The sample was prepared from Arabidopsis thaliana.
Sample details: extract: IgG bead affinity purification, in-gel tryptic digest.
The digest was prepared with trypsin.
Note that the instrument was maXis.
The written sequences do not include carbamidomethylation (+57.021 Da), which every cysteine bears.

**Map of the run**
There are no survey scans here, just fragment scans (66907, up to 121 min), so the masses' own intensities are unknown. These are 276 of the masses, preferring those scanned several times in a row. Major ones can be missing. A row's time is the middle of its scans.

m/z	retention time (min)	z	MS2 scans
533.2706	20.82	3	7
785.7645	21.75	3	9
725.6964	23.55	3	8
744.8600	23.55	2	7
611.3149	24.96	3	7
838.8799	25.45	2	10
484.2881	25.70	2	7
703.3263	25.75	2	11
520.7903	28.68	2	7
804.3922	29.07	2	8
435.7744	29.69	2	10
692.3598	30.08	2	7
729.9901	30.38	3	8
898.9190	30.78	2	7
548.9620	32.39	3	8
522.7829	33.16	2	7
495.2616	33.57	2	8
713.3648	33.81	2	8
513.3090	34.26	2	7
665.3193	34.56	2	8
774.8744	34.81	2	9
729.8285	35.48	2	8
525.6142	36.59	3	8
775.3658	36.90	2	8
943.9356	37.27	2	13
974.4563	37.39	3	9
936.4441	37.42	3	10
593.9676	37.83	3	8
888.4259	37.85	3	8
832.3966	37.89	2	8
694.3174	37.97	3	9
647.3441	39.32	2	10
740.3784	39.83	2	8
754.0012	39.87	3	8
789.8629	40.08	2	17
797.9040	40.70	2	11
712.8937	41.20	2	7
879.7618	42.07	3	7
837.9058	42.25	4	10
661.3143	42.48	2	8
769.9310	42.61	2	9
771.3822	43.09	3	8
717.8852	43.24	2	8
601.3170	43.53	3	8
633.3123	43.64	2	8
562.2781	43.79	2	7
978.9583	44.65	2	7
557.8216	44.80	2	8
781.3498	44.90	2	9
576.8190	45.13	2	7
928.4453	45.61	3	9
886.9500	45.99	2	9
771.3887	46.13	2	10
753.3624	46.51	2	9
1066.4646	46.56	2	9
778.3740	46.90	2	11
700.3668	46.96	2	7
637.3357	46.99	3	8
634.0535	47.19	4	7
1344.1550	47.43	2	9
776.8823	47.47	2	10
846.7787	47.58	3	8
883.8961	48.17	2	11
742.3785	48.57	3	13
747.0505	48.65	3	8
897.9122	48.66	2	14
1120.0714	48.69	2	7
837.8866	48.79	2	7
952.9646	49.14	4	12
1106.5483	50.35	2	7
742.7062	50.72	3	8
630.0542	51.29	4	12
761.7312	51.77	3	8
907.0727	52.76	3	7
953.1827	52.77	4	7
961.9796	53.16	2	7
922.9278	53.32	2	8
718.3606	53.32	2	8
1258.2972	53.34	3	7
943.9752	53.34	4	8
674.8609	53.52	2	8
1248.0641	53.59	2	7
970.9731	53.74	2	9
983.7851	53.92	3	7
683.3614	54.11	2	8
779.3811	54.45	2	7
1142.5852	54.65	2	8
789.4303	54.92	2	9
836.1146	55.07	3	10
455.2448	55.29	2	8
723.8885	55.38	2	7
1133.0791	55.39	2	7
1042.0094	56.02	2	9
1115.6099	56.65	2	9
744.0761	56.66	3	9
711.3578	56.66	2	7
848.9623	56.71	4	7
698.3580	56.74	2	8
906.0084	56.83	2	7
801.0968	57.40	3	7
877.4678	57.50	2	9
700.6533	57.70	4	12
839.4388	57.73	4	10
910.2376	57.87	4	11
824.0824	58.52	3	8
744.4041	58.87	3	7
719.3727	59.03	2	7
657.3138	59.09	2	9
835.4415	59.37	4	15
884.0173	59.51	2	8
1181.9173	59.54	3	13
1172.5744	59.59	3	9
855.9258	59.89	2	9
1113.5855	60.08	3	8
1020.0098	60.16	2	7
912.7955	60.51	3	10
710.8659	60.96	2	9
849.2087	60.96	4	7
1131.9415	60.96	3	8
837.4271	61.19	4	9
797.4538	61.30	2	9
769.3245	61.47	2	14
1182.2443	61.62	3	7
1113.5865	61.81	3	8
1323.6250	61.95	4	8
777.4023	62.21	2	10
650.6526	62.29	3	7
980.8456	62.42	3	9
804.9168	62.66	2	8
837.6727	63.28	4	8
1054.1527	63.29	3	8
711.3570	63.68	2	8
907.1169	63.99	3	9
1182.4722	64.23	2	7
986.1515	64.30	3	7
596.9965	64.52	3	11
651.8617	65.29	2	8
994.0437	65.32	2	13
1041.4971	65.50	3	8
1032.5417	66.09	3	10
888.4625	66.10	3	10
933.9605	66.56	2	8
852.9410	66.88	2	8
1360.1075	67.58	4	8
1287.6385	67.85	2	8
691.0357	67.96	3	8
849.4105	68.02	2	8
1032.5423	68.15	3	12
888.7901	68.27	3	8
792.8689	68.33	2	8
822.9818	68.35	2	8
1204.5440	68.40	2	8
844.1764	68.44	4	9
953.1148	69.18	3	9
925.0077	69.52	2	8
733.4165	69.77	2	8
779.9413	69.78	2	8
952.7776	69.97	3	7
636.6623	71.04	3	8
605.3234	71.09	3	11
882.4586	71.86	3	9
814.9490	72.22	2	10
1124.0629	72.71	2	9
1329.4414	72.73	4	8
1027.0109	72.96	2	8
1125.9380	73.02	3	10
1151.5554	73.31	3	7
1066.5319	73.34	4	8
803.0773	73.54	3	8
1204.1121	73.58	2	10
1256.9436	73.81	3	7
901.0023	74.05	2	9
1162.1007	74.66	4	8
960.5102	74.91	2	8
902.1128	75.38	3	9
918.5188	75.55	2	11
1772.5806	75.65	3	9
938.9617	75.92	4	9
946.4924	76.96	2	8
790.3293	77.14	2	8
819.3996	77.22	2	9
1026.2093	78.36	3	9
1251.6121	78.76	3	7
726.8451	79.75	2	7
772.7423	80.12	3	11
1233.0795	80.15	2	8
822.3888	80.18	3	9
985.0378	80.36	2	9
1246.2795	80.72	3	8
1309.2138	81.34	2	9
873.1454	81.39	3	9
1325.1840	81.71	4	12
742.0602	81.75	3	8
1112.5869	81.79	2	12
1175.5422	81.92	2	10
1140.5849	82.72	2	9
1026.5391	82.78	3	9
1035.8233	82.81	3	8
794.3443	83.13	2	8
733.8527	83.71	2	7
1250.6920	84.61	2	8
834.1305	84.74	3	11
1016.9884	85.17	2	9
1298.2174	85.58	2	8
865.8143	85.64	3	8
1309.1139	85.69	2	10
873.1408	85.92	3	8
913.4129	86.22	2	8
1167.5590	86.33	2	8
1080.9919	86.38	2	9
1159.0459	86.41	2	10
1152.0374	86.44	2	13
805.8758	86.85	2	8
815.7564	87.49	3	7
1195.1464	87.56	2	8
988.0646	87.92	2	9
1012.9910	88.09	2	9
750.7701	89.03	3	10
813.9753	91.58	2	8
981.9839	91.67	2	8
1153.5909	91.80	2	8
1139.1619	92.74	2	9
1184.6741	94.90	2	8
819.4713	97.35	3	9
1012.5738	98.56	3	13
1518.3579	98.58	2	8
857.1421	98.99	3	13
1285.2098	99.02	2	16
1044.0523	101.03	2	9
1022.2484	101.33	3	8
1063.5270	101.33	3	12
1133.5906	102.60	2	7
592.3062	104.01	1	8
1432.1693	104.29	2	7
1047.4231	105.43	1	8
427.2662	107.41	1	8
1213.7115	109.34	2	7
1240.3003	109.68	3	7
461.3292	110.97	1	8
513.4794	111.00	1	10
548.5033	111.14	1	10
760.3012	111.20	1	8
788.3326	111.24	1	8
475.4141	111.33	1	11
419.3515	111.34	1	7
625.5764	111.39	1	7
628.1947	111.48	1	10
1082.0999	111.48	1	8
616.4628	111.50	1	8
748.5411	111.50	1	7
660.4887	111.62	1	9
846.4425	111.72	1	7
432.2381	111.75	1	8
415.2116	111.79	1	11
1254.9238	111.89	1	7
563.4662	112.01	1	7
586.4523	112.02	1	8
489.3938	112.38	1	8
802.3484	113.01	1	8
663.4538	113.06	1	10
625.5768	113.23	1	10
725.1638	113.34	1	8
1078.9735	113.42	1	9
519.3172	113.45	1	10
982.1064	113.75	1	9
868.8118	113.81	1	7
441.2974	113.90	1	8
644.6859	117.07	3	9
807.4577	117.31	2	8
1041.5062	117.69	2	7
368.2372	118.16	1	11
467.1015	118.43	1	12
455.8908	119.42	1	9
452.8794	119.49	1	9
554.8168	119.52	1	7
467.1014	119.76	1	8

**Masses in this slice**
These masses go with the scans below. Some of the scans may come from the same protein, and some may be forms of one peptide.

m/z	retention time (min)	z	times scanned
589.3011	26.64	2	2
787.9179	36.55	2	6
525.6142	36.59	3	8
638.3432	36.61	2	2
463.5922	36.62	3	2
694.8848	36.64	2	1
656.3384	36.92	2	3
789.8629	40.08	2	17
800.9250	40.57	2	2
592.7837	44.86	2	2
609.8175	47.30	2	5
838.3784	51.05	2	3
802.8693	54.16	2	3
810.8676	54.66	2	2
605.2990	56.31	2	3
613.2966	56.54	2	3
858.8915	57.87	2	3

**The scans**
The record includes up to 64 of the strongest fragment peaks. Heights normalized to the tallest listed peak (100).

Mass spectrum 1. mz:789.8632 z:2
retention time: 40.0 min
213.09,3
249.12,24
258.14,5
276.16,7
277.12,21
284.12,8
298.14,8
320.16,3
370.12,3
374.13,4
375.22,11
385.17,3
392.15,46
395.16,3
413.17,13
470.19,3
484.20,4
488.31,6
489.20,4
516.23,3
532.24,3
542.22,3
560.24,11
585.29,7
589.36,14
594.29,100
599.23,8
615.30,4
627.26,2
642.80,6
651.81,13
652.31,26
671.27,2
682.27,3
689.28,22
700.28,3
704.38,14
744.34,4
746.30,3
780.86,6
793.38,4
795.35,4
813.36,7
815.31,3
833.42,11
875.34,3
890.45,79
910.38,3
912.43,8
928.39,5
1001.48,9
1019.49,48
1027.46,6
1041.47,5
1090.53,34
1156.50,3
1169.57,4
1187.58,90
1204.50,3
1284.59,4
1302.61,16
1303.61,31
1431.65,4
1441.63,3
Interpretation: FEDPAEGEDTLVEK
Reliability: firm, 99%
Protein: V-type proton ATPase catalytic subunit A (VHA-A, O23654)
Peak annotations: 276.16 y2, 375.22 y3, 488.31 y4, 589.36 y5, 704.38 y6, 833.42 y7, 890.45 y8, 1019.49 y9, 1090.53 y10, 1187.58 y11, 594.29 y11(2+), 1302.61 y12, 651.81 y12(2+), 1431.65 y13, 277.12 b2, 392.15 b3, 489.20 b4, 560.24 b5, 689.28 b6, 746.30 b7, 875.34 b8, 1204.50 b11, 258.14 y2-18, 1001.48 y9-18, 1169.57 y11-18, 585.29 y11-18(2+), 1284.59 y12-18, 642.80 y12-18(2+), 374.13 b3-18, 671.27 b6-18, 249.12 a2, 532.24 a5, 780.86 prec-18(2+), 213.09 internal-DP, 284.12 internal-DPA, 298.14 internal-PAE, 413.17 internal-EDPA, 484.20 internal-PAEGE, 599.23 internal-PAEGED

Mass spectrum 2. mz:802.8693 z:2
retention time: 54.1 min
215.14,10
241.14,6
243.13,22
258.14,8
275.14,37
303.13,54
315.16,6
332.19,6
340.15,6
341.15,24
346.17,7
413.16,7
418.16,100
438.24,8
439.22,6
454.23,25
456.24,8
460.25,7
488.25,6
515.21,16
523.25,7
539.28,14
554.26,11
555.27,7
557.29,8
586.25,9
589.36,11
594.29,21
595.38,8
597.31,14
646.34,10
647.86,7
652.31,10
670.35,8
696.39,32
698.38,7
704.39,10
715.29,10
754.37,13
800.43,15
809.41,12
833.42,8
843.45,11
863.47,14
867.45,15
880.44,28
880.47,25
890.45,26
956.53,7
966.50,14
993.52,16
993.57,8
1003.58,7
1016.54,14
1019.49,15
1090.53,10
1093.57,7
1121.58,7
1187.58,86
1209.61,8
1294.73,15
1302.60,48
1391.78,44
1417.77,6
Relative to scan 1, the neutral mass is about 26.01 Da heavier. The peaks in common include scan 1's y6, y7, y8, y9, y10, y11, y11(2+) and y12. Shifted by that mass: that scan's b2 to 303.13, b3 to 418.16, b4 to 515.21, b5 to 586.25, b6 to 715.29.
Interpretation: (+26.02)-FEDPAEGEDTLVEK
Reliability: good, 85%
Other possibilities: other (speculative, 15%)
Protein: V-type proton ATPase catalytic subunit A (VHA-A, O23654)
Peak annotations: 589.36 y5, 704.39 y6, 833.42 y7, 890.45 y8, 1019.49 y9, 1090.53 y10, 1187.58 y11, 594.29 y11(2+), 1302.60 y12, 303.13 b2, 418.16 b3, 515.21 b4, 586.25 b5, 715.29 b6, 258.14 y2-18, 275.14 a2, 215.14 internal-TL, 413.16 internal-EDPA

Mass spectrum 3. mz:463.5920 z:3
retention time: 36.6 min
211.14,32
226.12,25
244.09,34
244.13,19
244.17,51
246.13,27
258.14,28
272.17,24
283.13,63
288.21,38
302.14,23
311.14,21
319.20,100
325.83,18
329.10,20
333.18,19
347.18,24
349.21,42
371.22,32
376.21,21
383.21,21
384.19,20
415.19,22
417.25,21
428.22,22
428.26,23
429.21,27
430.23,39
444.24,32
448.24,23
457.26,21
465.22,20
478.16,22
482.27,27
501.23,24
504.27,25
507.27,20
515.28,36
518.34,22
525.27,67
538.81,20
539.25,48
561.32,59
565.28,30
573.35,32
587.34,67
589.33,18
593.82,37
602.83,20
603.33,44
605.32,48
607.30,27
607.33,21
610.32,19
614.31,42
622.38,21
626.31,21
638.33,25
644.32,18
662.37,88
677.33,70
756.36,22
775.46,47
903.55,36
Interpretation: LAEGDKITLETAK
Reliability: firm, 99%
Protein: V-type proton ATPase catalytic subunit A (VHA-A, O23654)
Peak annotations: 319.20 y3, 448.24 y4, 561.32 y5, 662.37 y6, 775.46 y7, 903.55 y8, 602.83 y11(2+), 638.33 y12(2+), 614.31 b6, 430.23 y4-18, 593.82 y11-18(2+)

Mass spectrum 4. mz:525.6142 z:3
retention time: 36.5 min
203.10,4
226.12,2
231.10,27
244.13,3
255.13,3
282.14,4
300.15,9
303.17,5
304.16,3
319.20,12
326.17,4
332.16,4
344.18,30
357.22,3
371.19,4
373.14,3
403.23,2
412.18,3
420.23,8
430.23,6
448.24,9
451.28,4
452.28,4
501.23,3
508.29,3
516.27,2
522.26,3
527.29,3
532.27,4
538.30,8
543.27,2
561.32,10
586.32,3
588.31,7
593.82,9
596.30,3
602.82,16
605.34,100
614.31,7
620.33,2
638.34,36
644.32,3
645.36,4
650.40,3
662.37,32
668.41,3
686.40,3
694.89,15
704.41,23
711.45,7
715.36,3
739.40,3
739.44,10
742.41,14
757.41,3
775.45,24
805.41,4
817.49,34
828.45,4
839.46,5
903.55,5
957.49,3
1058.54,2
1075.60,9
Against scan 3, the neutral mass is about 186.07 Da heavier. Recurring here: that scan's y3, y4, y5, y6, y7, y8, y11(2+) and y12(2+).
Interpretation: DALAEGDKITLETAK
Reliability: firm, 99%
Protein: V-type proton ATPase catalytic subunit A (VHA-A, O23654)
Peak annotations: 319.20 y3, 448.24 y4, 561.32 y5, 662.37 y6, 775.45 y7, 903.55 y8, 452.28 y8(2+), 1075.60 y10, 538.30 y10(2+), 602.82 y11(2+), 638.34 y12(2+), 694.89 y13(2+), 300.15 b3, 371.19 b4, 430.23 y4-18, 593.82 y11-18(2+), 373.14 internal-AEGD
Probably mixed in: TELVPAYVR [z=2] - 231.10 b2, 344.18 b3, 508.29 y4, 605.34 y5, 704.41 y6, 817.49 y7

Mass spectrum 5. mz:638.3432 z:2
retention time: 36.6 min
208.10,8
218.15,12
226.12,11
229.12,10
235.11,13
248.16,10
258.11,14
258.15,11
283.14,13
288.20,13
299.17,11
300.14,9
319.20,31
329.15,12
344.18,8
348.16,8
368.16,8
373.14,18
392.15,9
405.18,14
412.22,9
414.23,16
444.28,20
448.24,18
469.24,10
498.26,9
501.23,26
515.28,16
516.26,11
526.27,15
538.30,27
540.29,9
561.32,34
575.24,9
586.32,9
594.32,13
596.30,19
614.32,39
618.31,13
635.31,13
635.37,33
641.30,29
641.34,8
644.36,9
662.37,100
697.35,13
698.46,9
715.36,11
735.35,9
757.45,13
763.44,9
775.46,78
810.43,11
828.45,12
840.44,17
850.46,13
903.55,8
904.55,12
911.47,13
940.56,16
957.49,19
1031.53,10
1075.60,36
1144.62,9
Against scan 3, the neutral mass is about 113.08 Da lighter. The peaks in common include that scan's y3, y4, y5, y6, y7 and y8. Shifted by that mass: that scan's b6 to 501.23 (b5 here).
Interpretation: AEGDKITLETAK
Reliability: firm, 99%
Protein: V-type proton ATPase catalytic subunit A (VHA-A, O23654)
Peak annotations: 218.15 y2, 319.20 y3, 448.24 y4, 561.32 y5, 662.37 y6, 775.46 y7, 903.55 y8, 1075.60 y10, 538.30 y10(2+), 258.11 b3, 373.14 b4, 501.23 b5, 614.32 b6, 715.36 b7, 828.45 b8, 957.49 b9, 644.36 y6-18, 757.45 y7-18, 594.32 y11-17(2+), 596.30 b6-18, 697.35 b7-18, 810.43 b8-18, 586.32 a6, 414.23 internal-GDKI

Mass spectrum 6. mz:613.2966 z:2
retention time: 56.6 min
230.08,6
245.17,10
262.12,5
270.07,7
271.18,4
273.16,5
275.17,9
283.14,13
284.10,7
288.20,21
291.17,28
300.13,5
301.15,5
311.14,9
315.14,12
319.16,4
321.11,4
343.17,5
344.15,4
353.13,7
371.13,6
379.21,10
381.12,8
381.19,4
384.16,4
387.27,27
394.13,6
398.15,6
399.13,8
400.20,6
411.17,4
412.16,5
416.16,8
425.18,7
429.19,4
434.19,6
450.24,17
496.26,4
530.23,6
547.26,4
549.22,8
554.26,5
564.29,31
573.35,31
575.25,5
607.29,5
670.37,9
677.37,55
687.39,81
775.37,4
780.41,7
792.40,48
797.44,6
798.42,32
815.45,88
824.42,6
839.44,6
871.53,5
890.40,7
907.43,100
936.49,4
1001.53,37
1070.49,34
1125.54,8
Interpretation: (+42.01)-LYDDLNAGFR
Reliability: good, 85%
Other possibilities: other (speculative, 15%)
Protein: V-type proton ATPase catalytic subunit A (VHA-A, O23654)
Peak annotations: 379.21 y3, 450.24 y4, 564.29 y5, 677.37 y6, 792.40 y7, 907.43 y8, 1070.49 y9, 319.16 b2, 434.19 b3, 549.22 b4, 547.26 y5-17, 775.37 y7-17, 890.40 y8-17, 301.15 b2-18, 291.17 a2, 344.15 internal-DDL, 394.13 internal-YDD

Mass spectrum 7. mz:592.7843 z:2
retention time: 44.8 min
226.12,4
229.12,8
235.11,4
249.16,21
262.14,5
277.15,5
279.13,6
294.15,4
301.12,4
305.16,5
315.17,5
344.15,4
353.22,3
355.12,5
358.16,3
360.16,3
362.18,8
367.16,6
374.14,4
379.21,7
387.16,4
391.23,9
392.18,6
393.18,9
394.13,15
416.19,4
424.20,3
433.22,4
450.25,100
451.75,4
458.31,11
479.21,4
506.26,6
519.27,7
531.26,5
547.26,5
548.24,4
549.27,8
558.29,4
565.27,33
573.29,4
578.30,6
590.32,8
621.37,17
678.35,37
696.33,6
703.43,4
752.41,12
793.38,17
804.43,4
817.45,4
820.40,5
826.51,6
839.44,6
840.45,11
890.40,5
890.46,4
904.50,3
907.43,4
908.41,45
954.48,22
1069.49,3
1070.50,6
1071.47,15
Interpretation: LYDDLN(+0.98)AGFR
Reliability: firm, 99%
Protein: V-type proton ATPase catalytic subunit A (VHA-A, O23654)
Peak annotations: 379.21 y3, 450.25 y4, 565.27 y5, 678.35 y6, 793.38 y7, 908.41 y8, 1071.47 y9, 277.15 b2, 392.18 b3, 305.16 y2-17, 362.18 y3-17, 433.22 y4-17, 548.24 y5-17, 890.40 y8-18, 249.16 a2, 229.12 internal-DL, 344.15 internal-DDL, 394.13 internal-YDD

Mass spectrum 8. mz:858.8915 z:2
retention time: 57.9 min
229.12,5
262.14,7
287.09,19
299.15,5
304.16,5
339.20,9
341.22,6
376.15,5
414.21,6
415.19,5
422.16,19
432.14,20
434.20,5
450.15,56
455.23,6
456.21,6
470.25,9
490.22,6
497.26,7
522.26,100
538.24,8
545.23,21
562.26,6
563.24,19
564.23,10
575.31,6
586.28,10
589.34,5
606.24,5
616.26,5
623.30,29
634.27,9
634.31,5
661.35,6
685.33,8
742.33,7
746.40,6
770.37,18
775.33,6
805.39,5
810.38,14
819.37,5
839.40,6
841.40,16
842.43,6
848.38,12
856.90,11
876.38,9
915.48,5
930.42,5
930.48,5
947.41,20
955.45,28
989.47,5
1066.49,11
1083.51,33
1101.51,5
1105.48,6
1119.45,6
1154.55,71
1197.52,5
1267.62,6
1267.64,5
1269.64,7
Interpretation: (+42.01)-EDYLAQNAFTPYDK
Reliability: good, 85%
Other possibilities: other (speculative, 15%)
Protein: V-type proton ATPase catalytic subunit A (VHA-A, O23654)
Peak annotations: 262.14 y2, 522.26 y4, 623.30 y5, 770.37 y6, 841.40 y7, 955.45 y8, 1083.51 y9, 1154.55 y10, 1267.64 y11, 634.31 y11(2+), 287.09 b2, 450.15 b3, 563.24 b4, 634.27 b5, 876.38 b7, 947.41 b8, 1066.49 y9-17, 432.14 b3-18, 545.23 b4-18, 616.26 b5-18, 422.16 a3, 376.15 internal-PYD, 434.20 internal-NAFT

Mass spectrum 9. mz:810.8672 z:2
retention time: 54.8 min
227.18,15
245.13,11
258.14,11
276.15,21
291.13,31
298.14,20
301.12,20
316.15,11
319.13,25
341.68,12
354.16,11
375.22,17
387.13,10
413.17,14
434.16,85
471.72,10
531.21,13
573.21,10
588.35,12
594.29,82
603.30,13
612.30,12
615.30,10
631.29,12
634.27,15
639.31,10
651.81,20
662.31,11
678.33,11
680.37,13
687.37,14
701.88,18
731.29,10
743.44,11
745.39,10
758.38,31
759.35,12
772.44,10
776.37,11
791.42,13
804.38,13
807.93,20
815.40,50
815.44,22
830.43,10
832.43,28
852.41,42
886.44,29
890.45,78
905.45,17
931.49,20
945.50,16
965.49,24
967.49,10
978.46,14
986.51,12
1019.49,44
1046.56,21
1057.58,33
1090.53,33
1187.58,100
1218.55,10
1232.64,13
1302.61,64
Relative to scan 1, this peptide measures about 42.01 Da heavier. Shared peaks include scan 1's y3, y8, y9, y10, y11, y11(2+), y12 and y12(2+). Shifted by that mass: scan 1's b2 to 319.13, b3 to 434.16, b4 to 531.21, b6 to 731.29.
Interpretation: (+42.01)-FEDPAEGEDTLVEK
Reliability: good, 85%
Other possibilities: other (speculative, 15%)
Protein: V-type proton ATPase catalytic subunit A (VHA-A, O23654)
Peak annotations: 276.15 y2, 375.22 y3, 890.45 y8, 1019.49 y9, 1090.53 y10, 1187.58 y11, 594.29 y11(2+), 1302.61 y12, 651.81 y12(2+), 319.13 b2, 434.16 b3, 531.21 b4, 731.29 b6, 258.14 y2-18, 301.12 b2-18, 291.13 a2, 413.17 internal-EDPA

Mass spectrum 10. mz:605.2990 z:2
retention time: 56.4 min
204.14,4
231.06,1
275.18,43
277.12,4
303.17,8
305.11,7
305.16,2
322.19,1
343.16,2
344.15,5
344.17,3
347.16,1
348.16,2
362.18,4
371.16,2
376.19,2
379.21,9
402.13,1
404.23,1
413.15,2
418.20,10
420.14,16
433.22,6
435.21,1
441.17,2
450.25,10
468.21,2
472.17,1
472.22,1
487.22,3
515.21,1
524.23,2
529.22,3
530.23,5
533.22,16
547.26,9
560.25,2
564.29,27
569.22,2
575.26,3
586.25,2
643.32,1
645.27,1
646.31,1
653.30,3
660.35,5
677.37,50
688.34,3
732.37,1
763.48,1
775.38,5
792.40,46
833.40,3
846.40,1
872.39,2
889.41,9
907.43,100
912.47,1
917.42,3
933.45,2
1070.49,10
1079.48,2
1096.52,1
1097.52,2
Relative to scan 6, this peptide measures about 16.00 Da lighter. The peaks in common include scan 6's y3, y4, y5, y6, y7, y8 and y9. Moved by the same mass: scan 6's b2 to 303.17, b3 to 418.20, b4 to 533.22.
Interpretation: (+26.02)-LYDDLNAGFR
Reliability: good, 85%
Other possibilities: other (speculative, 15%)
Protein: V-type proton ATPase catalytic subunit A (VHA-A, O23654)
Peak annotations: 322.19 y2, 379.21 y3, 450.25 y4, 564.29 y5, 677.37 y6, 792.40 y7, 907.43 y8, 1070.49 y9, 303.17 b2, 418.20 b3, 533.22 b4, 646.31 b5, 305.16 y2-17, 362.18 y3-17, 433.22 y4-17, 547.26 y5-17, 775.38 y7-17, 889.41 y8-18, 275.18 a2, 231.06 internal-DD, 343.16 internal-DLN, 344.15 internal-DDL

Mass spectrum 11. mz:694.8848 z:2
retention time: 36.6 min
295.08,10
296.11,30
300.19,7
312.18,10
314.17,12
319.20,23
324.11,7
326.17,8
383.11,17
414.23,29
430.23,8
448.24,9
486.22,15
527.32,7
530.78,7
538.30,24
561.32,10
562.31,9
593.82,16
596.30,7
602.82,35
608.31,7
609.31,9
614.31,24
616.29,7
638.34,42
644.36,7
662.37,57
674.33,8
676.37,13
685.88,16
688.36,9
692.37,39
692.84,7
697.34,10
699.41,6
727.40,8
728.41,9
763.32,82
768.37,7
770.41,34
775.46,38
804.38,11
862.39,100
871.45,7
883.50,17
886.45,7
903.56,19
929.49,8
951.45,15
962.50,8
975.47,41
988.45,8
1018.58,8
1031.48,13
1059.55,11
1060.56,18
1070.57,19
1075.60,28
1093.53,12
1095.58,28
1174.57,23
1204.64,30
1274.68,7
Same neutral mass as scan 3, in a different charge state and at about the same time. The peaks in common include that scan's y3, y4, y5, y6, y7, y8, y11(2+) and y12(2+).
Interpretation: LAEGDKITLETAK
Reliability: firm, 99%
Protein: V-type proton ATPase catalytic subunit A (VHA-A, O23654)
Peak annotations: 319.20 y3, 448.24 y4, 561.32 y5, 662.37 y6, 775.46 y7, 903.56 y8, 1018.58 y9, 1075.60 y10, 538.30 y10(2+), 1204.64 y11, 602.82 y11(2+), 638.34 y12(2+), 314.17 b3, 486.22 b5, 614.31 b6, 727.40 b7, 1070.57 b10, 430.23 y4-18, 644.36 y6-18, 593.82 y11-18(2+), 596.30 b6-18, 685.88 prec-18(2+), 414.23 internal-GDKI

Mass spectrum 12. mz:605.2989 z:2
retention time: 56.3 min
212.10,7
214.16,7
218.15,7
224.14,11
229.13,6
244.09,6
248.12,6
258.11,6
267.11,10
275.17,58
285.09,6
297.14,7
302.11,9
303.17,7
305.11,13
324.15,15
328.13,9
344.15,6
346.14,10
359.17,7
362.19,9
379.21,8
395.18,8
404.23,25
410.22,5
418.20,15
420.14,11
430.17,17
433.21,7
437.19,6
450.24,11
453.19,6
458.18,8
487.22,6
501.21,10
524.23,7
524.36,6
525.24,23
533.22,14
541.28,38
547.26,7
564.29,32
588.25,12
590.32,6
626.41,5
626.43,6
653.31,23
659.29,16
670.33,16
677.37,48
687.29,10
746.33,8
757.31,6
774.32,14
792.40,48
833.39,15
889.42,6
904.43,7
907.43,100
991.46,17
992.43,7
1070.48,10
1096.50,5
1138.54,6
The same precursor as scan 10 and at about the same time. The peaks in common include scan 10's b4, y3, y4, y5, y6, y7, y8 and y9.
Interpretation: (+26.02)-LYDDLNAGFR
Reliability: good, 85%
Other possibilities: other (speculative, 15%)
Protein: V-type proton ATPase catalytic subunit A (VHA-A, O23654)
Peak annotations: 379.21 y3, 450.24 y4, 564.29 y5, 677.37 y6, 792.40 y7, 907.43 y8, 1070.48 y9, 303.17 b2, 418.20 b3, 533.22 b4, 547.26 y5-17, 889.42 y8-18, 275.17 a2, 344.15 internal-DDL

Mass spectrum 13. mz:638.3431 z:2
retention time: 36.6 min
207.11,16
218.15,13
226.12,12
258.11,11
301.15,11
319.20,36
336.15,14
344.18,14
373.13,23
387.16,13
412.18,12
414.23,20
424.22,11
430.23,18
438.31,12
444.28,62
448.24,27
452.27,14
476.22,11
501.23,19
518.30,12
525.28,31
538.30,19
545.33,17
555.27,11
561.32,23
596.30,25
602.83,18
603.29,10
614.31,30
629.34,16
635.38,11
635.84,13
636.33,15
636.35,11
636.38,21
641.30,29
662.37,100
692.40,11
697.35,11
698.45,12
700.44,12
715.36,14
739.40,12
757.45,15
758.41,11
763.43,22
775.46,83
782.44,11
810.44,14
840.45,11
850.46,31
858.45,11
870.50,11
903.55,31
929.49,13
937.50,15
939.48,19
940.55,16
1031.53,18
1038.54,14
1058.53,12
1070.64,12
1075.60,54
The same precursor as scan 5 and at about the same time. Shared peaks include that scan's y3, y4, y5, y6, y7, y8, y10 and y10(2+).
Interpretation: AEGDKITLETAK
Reliability: firm, 99%
Protein: V-type proton ATPase catalytic subunit A (VHA-A, O23654)
Peak annotations: 218.15 y2, 319.20 y3, 448.24 y4, 561.32 y5, 662.37 y6, 775.46 y7, 903.55 y8, 452.27 y8(2+), 1075.60 y10, 538.30 y10(2+), 602.83 y11(2+), 258.11 b3, 373.13 b4, 501.23 b5, 614.31 b6, 715.36 b7, 1058.53 b10, 430.23 y4-18, 757.45 y7-18, 596.30 b6-18, 697.35 b7-18, 810.44 b8-18, 939.48 b9-18, 629.34 prec-18(2+), 301.15 internal-GDK, 344.18 internal-TLE, 414.23 internal-GDKI

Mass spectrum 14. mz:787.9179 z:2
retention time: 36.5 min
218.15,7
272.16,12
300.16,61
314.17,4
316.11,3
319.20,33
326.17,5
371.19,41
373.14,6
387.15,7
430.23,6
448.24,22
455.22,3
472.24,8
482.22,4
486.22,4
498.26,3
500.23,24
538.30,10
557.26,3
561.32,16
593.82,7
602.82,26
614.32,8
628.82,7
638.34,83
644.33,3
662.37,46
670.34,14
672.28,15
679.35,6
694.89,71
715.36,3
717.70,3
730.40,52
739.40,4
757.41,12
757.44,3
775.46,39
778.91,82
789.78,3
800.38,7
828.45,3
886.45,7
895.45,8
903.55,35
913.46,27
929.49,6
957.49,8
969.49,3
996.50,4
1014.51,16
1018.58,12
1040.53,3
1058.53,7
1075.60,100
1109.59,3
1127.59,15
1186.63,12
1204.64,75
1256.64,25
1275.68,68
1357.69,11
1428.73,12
Same neutral mass as scan 4, at another charge and at about the same time. Recurring here: scan 4's y6, y7, y8, y10, y10(2+), y11(2+), y12(2+) and y13(2+).
Interpretation: DALAEGDKITLETAK
Reliability: firm, 99%
Protein: V-type proton ATPase catalytic subunit A (VHA-A, O23654)
Peak annotations: 218.15 y2, 319.20 y3, 448.24 y4, 561.32 y5, 662.37 y6, 775.46 y7, 903.55 y8, 1018.58 y9, 1075.60 y10, 538.30 y10(2+), 1204.64 y11, 602.82 y11(2+), 1275.68 y12, 638.34 y12(2+), 694.89 y13(2+), 730.40 y14(2+), 300.16 b3, 371.19 b4, 500.23 b5, 557.26 b6, 672.28 b7, 800.38 b8, 913.46 b9, 1014.51 b10, 1127.59 b11, 1256.64 b12, 628.82 b12(2+), 1357.69 b13, 679.35 b13(2+), 1428.73 b14, 430.23 y4-18, 757.44 y7-18, 1186.63 y11-18, 593.82 y11-18(2+), 482.22 b5-18, 895.45 b9-18, 996.50 b10-18, 1109.59 b11-18, 670.34 b13-18(2+), 272.16 a3, 472.24 a5, 778.91 prec-18(2+), 314.17 internal-LAE, 373.14 internal-AEGD

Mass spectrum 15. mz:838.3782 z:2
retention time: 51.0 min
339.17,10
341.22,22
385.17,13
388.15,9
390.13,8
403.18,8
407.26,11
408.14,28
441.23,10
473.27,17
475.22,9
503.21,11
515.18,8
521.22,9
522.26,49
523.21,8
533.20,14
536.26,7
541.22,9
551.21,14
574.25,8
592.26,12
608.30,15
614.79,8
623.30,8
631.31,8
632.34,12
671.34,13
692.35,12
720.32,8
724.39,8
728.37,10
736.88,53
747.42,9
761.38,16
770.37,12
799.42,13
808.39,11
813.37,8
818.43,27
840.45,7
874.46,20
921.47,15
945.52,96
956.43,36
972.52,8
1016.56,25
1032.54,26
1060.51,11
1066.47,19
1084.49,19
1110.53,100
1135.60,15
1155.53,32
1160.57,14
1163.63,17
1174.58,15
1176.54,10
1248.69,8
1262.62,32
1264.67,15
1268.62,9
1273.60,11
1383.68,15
Against scan 8, this peptide measures about 41.03 Da lighter. The peaks in common include that scan's y4, y5 and y6.
Interpretation: EDYLAQN(+0.98)AFTPYDK
Reliability: firm, 98%
Protein: V-type proton ATPase catalytic subunit A (VHA-A, O23654)
Peak annotations: 522.26 y4, 623.30 y5, 770.37 y6, 956.43 y8, 1084.49 y9, 1155.53 y10, 1268.62 y11, 408.14 b3, 521.22 b4, 592.26 b5, 720.32 b6, 390.13 b3-18, 503.21 b4-18, 574.25 b5-18

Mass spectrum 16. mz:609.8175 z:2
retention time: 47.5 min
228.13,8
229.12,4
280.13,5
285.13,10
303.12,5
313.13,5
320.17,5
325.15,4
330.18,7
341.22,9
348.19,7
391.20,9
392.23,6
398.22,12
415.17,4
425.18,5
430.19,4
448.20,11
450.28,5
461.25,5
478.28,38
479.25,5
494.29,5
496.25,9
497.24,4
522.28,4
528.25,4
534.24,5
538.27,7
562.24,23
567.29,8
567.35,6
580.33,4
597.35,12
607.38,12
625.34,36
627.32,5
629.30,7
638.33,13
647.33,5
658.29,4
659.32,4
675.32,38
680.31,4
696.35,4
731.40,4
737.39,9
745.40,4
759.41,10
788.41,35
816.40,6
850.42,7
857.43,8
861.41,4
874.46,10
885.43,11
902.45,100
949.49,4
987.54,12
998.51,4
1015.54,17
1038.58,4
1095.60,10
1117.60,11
Interpretation: NIIHFYNLAN
Reliability: firm, 99%
Protein: V-type proton ATPase catalytic subunit A (VHA-A, O23654)
Peak annotations: 496.25 y8(2+), 228.13 b2, 341.22 b3, 478.28 b4, 625.34 b5, 788.41 b6, 902.45 b7, 1015.54 b8, 461.25 b4-17, 885.43 b7-17, 998.51 b8-17, 450.28 a4, 597.35 a5, 987.54 a8, 285.13 internal-HF, 391.20 internal-YNL, 398.22 internal-IHF, 425.18 internal-FYN, 448.20 internal-HFY, 538.27 internal-FYNL, 562.24 internal-HFYN

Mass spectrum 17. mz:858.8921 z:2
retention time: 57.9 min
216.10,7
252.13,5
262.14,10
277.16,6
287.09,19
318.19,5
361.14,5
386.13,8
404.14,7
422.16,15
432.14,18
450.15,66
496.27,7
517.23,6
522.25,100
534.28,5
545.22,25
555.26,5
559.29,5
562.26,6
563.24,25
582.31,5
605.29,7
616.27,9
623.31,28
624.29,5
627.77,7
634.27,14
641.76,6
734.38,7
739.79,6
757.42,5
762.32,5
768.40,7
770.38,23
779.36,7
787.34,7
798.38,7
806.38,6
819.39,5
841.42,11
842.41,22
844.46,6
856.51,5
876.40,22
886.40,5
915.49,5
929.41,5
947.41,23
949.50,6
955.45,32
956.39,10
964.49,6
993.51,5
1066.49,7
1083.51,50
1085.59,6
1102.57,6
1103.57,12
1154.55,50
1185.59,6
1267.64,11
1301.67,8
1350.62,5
Same precursor as scan 8 and at about the same time. Shared peaks include that scan's y4, y5, y6, y7, y8, y9, y10 and y11.
Interpretation: (+42.01)-EDYLAQNAFTPYDK
Reliability: good, 85%
Other possibilities: other (speculative, 15%)
Protein: V-type proton ATPase catalytic subunit A (VHA-A, O23654)
Peak annotations: 262.14 y2, 522.25 y4, 623.31 y5, 770.38 y6, 841.42 y7, 955.45 y8, 1083.51 y9, 1154.55 y10, 1267.64 y11, 287.09 b2, 450.15 b3, 563.24 b4, 634.27 b5, 762.32 b6, 947.41 b8, 605.29 y5-18, 1066.49 y9-17, 432.14 b3-18, 545.22 b4-18, 616.27 b5-18, 929.41 b8-18, 422.16 a3, 277.16 internal-YL

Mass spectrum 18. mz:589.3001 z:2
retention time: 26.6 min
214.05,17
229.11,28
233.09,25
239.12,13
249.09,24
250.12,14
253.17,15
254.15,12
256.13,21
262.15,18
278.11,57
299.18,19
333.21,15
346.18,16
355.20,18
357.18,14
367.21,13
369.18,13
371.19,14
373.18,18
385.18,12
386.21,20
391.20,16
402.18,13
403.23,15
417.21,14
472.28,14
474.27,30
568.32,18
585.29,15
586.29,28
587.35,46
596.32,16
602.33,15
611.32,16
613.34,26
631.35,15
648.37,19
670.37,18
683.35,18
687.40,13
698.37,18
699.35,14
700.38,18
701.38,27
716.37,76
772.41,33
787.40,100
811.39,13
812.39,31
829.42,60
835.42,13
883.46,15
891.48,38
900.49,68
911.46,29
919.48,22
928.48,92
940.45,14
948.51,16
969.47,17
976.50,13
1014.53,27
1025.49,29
Interpretation: YNLANQAVER
Reliability: firm, 99%
Protein: V-type proton ATPase catalytic subunit A (VHA-A, O23654)
Peak annotations: 403.23 y3, 474.27 y4, 602.33 y5, 716.37 y6, 787.40 y7, 900.49 y8, 1014.53 y9, 278.11 b2, 391.20 b3, 585.29 y5-17, 699.35 y6-17, 883.46 y8-17, 250.12 a2, 385.18 internal-ANQA

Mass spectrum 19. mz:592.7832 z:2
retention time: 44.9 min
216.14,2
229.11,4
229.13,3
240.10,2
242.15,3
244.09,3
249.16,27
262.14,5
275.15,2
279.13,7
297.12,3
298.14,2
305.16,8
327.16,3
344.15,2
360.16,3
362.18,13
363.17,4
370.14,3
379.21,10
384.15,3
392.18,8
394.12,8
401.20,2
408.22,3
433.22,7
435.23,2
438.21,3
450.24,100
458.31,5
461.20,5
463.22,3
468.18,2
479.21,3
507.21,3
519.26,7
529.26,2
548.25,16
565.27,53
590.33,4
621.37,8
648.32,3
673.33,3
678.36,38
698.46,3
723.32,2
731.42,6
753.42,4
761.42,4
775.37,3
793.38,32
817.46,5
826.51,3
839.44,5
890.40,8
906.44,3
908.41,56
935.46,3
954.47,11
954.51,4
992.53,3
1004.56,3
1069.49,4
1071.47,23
The same precursor as scan 7 and at about the same time. Recurring here: that scan's b3, y3, y4, y5, y6, y7, y8 and y9.
Interpretation: LYDDLN(+0.98)AGFR
Reliability: firm, 99%
Protein: V-type proton ATPase catalytic subunit A (VHA-A, O23654)
Peak annotations: 379.21 y3, 450.24 y4, 565.27 y5, 678.36 y6, 793.38 y7, 908.41 y8, 1071.47 y9, 392.18 b3, 507.21 b4, 305.16 y2-17, 362.18 y3-17, 433.22 y4-17, 775.37 y7-18, 890.40 y8-18, 249.16 a2, 479.21 a4, 244.09 internal-N(+0.98)AG, 344.15 internal-DDL, 394.12 internal-YDD

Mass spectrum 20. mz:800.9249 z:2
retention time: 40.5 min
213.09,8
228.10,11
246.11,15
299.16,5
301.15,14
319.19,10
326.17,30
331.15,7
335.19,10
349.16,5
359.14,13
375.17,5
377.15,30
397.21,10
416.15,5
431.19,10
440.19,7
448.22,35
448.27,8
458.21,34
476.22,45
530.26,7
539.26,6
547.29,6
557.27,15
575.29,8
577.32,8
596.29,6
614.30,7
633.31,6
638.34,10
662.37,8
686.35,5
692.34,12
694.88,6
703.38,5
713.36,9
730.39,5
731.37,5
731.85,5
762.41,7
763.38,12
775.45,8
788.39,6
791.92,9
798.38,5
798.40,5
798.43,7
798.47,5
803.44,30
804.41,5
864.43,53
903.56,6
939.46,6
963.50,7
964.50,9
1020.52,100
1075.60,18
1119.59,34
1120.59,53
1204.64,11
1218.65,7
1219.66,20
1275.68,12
Compared with scan 14, this peptide measures about 26.01 Da heavier. Recurring here: scan 14's y7, y8, y10, y11, y12, y12(2+), y13(2+) and y14(2+). Shifted by that mass, divided by the ion's charge: scan 14's b3 to 326.17, b4 to 397.21, b9 to 939.46, b13(2+) to 692.34.
Interpretation: (+26.02)-DALAEGDKITLETAK
Reliability: fair, 70%
Other possibilities: other (speculative, 30%)
Protein: V-type proton ATPase catalytic subunit A (VHA-A, O23654), if the peptide is right
Peak annotations: 319.19 y3, 662.37 y6, 775.45 y7, 903.56 y8, 1075.60 y10, 1204.64 y11, 1275.68 y12, 638.34 y12(2+), 694.88 y13(2+), 730.39 y14(2+), 213.09 b2, 326.17 b3, 397.21 b4, 939.46 b9, 577.32 b11(2+), 692.34 b13(2+), 633.31 b12-17(2+), 791.92 prec-18(2+), 301.15 internal-GDK

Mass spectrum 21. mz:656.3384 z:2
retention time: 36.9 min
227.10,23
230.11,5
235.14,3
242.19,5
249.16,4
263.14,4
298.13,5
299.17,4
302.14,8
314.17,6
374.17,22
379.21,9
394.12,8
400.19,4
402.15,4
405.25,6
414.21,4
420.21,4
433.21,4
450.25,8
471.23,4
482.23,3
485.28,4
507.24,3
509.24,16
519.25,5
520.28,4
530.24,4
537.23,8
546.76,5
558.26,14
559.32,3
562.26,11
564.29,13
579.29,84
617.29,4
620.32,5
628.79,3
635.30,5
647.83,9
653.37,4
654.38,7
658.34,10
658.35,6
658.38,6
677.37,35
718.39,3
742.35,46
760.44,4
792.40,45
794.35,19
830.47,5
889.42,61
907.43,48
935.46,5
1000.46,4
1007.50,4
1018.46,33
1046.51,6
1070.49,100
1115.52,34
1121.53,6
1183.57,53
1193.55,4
Against scan 6, the neutral mass is about 86.08 Da heavier. Recurring here: scan 6's y3, y4, y5, y6, y7, y8 and y9. Shifted by that mass: that scan's b2 to 405.25 (b3 here), b3 to 520.28 (b4 here), b4 to 635.30 (b5 here).
Interpretation: KLYDDLNAGFR
Reliability: firm, 99%
Protein: V-type proton ATPase catalytic subunit A (VHA-A, O23654)
Peak annotations: 379.21 y3, 450.25 y4, 564.29 y5, 677.37 y6, 792.40 y7, 907.43 y8, 1070.49 y9, 1183.57 y10, 242.19 b2, 405.25 b3, 520.28 b4, 635.30 b5, 889.42 y8-18, 617.29 b5-18, 647.83 prec-17(2+), 299.17 internal-LNA, 394.12 internal-YDD

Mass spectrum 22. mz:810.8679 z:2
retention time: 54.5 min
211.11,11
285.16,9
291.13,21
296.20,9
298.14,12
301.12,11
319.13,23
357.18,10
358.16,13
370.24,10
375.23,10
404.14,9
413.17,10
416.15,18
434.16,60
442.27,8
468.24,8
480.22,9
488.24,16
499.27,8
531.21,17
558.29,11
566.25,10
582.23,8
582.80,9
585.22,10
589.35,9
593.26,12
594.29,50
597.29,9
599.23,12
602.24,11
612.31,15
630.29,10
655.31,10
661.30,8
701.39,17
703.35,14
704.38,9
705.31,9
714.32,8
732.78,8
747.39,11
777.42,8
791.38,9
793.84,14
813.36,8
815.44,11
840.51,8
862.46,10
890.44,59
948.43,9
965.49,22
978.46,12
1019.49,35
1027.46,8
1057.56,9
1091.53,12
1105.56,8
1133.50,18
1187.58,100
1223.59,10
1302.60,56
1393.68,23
Same precursor as scan 9 and at about the same time. The peaks in common include scan 9's b3, b4, y3, y8, y9, y11, y11(2+) and y12.
Interpretation: (+42.01)-FEDPAEGEDTLVEK
Reliability: fair, 70%
Other possibilities: other (speculative, 30%)
Protein: V-type proton ATPase catalytic subunit A (VHA-A, O23654), if the peptide is right
Peak annotations: 375.23 y3, 589.35 y5, 704.38 y6, 890.44 y8, 1019.49 y9, 1187.58 y11, 594.29 y11(2+), 1302.60 y12, 319.13 b2, 434.16 b3, 531.21 b4, 602.24 b5, 301.12 b2-18, 416.15 b3-18, 291.13 a2, 298.14 internal-PAE, 599.23 internal-PAEGED

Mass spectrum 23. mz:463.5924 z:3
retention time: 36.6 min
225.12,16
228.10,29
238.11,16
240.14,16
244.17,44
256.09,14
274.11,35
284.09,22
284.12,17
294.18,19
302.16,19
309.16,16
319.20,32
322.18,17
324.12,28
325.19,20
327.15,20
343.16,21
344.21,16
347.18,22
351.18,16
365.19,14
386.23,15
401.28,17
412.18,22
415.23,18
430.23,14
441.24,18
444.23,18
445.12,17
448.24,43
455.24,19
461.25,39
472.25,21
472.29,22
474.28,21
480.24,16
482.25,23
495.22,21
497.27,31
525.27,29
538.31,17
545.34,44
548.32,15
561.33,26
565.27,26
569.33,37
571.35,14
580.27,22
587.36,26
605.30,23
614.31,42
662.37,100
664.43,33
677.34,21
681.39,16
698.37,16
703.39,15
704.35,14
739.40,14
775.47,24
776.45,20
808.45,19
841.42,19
The same neutral mass as scan 11, in a different charge state and at about the same time. Recurring here: that scan's b6, y3, y4, y5, y6, y7 and y10(2+).
Interpretation: LAEGDKITLETAK
Reliability: firm, 99%
Protein: V-type proton ATPase catalytic subunit A (VHA-A, O23654)
Peak annotations: 319.20 y3, 448.24 y4, 561.33 y5, 662.37 y6, 775.47 y7, 538.31 y10(2+), 614.31 b6, 430.23 y4-18

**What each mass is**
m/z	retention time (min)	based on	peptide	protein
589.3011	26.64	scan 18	YNLANQAVER	VHA-A
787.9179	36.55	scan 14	DALAEGDKITLETAK	VHA-A
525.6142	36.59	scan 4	DALAEGDKITLETAK	VHA-A
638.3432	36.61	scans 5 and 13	AEGDKITLETAK	VHA-A
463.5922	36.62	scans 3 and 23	LAEGDKITLETAK	VHA-A
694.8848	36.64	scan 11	LAEGDKITLETAK	VHA-A
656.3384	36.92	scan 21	KLYDDLNAGFR	VHA-A
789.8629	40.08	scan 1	FEDPAEGEDTLVEK	VHA-A
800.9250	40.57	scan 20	(+26.02)-DALAEGDKITLETAK (uncertain)	VHA-A, if the peptide is right
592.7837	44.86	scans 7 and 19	LYDDLN(+0.98)AGFR	VHA-A
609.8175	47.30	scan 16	NIIHFYNLAN	VHA-A
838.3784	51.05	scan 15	EDYLAQN(+0.98)AFTPYDK	VHA-A
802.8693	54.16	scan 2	(+26.02)-FEDPAEGEDTLVEK	VHA-A
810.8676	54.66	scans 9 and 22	(+42.01)-FEDPAEGEDTLVEK	VHA-A
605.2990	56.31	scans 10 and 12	(+26.02)-LYDDLNAGFR	VHA-A
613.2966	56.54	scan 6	(+42.01)-LYDDLNAGFR	VHA-A
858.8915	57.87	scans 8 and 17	(+42.01)-EDYLAQNAFTPYDK	VHA-A

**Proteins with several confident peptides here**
- Scans 1, 2, 3, 4, 5, 6, 7, 8, 9, 10, 11, 12, 13, 14, 15, 16, 17, 18, 19, 21 and 23: 9 peptides of V-type proton ATPase catalytic subunit A (VHA-A, O23654). These scans cover residues 502-516, 520-533, 546-560, 590-603 and 606-616 of its 623 residues. Scans 20 and 22 may belong here too.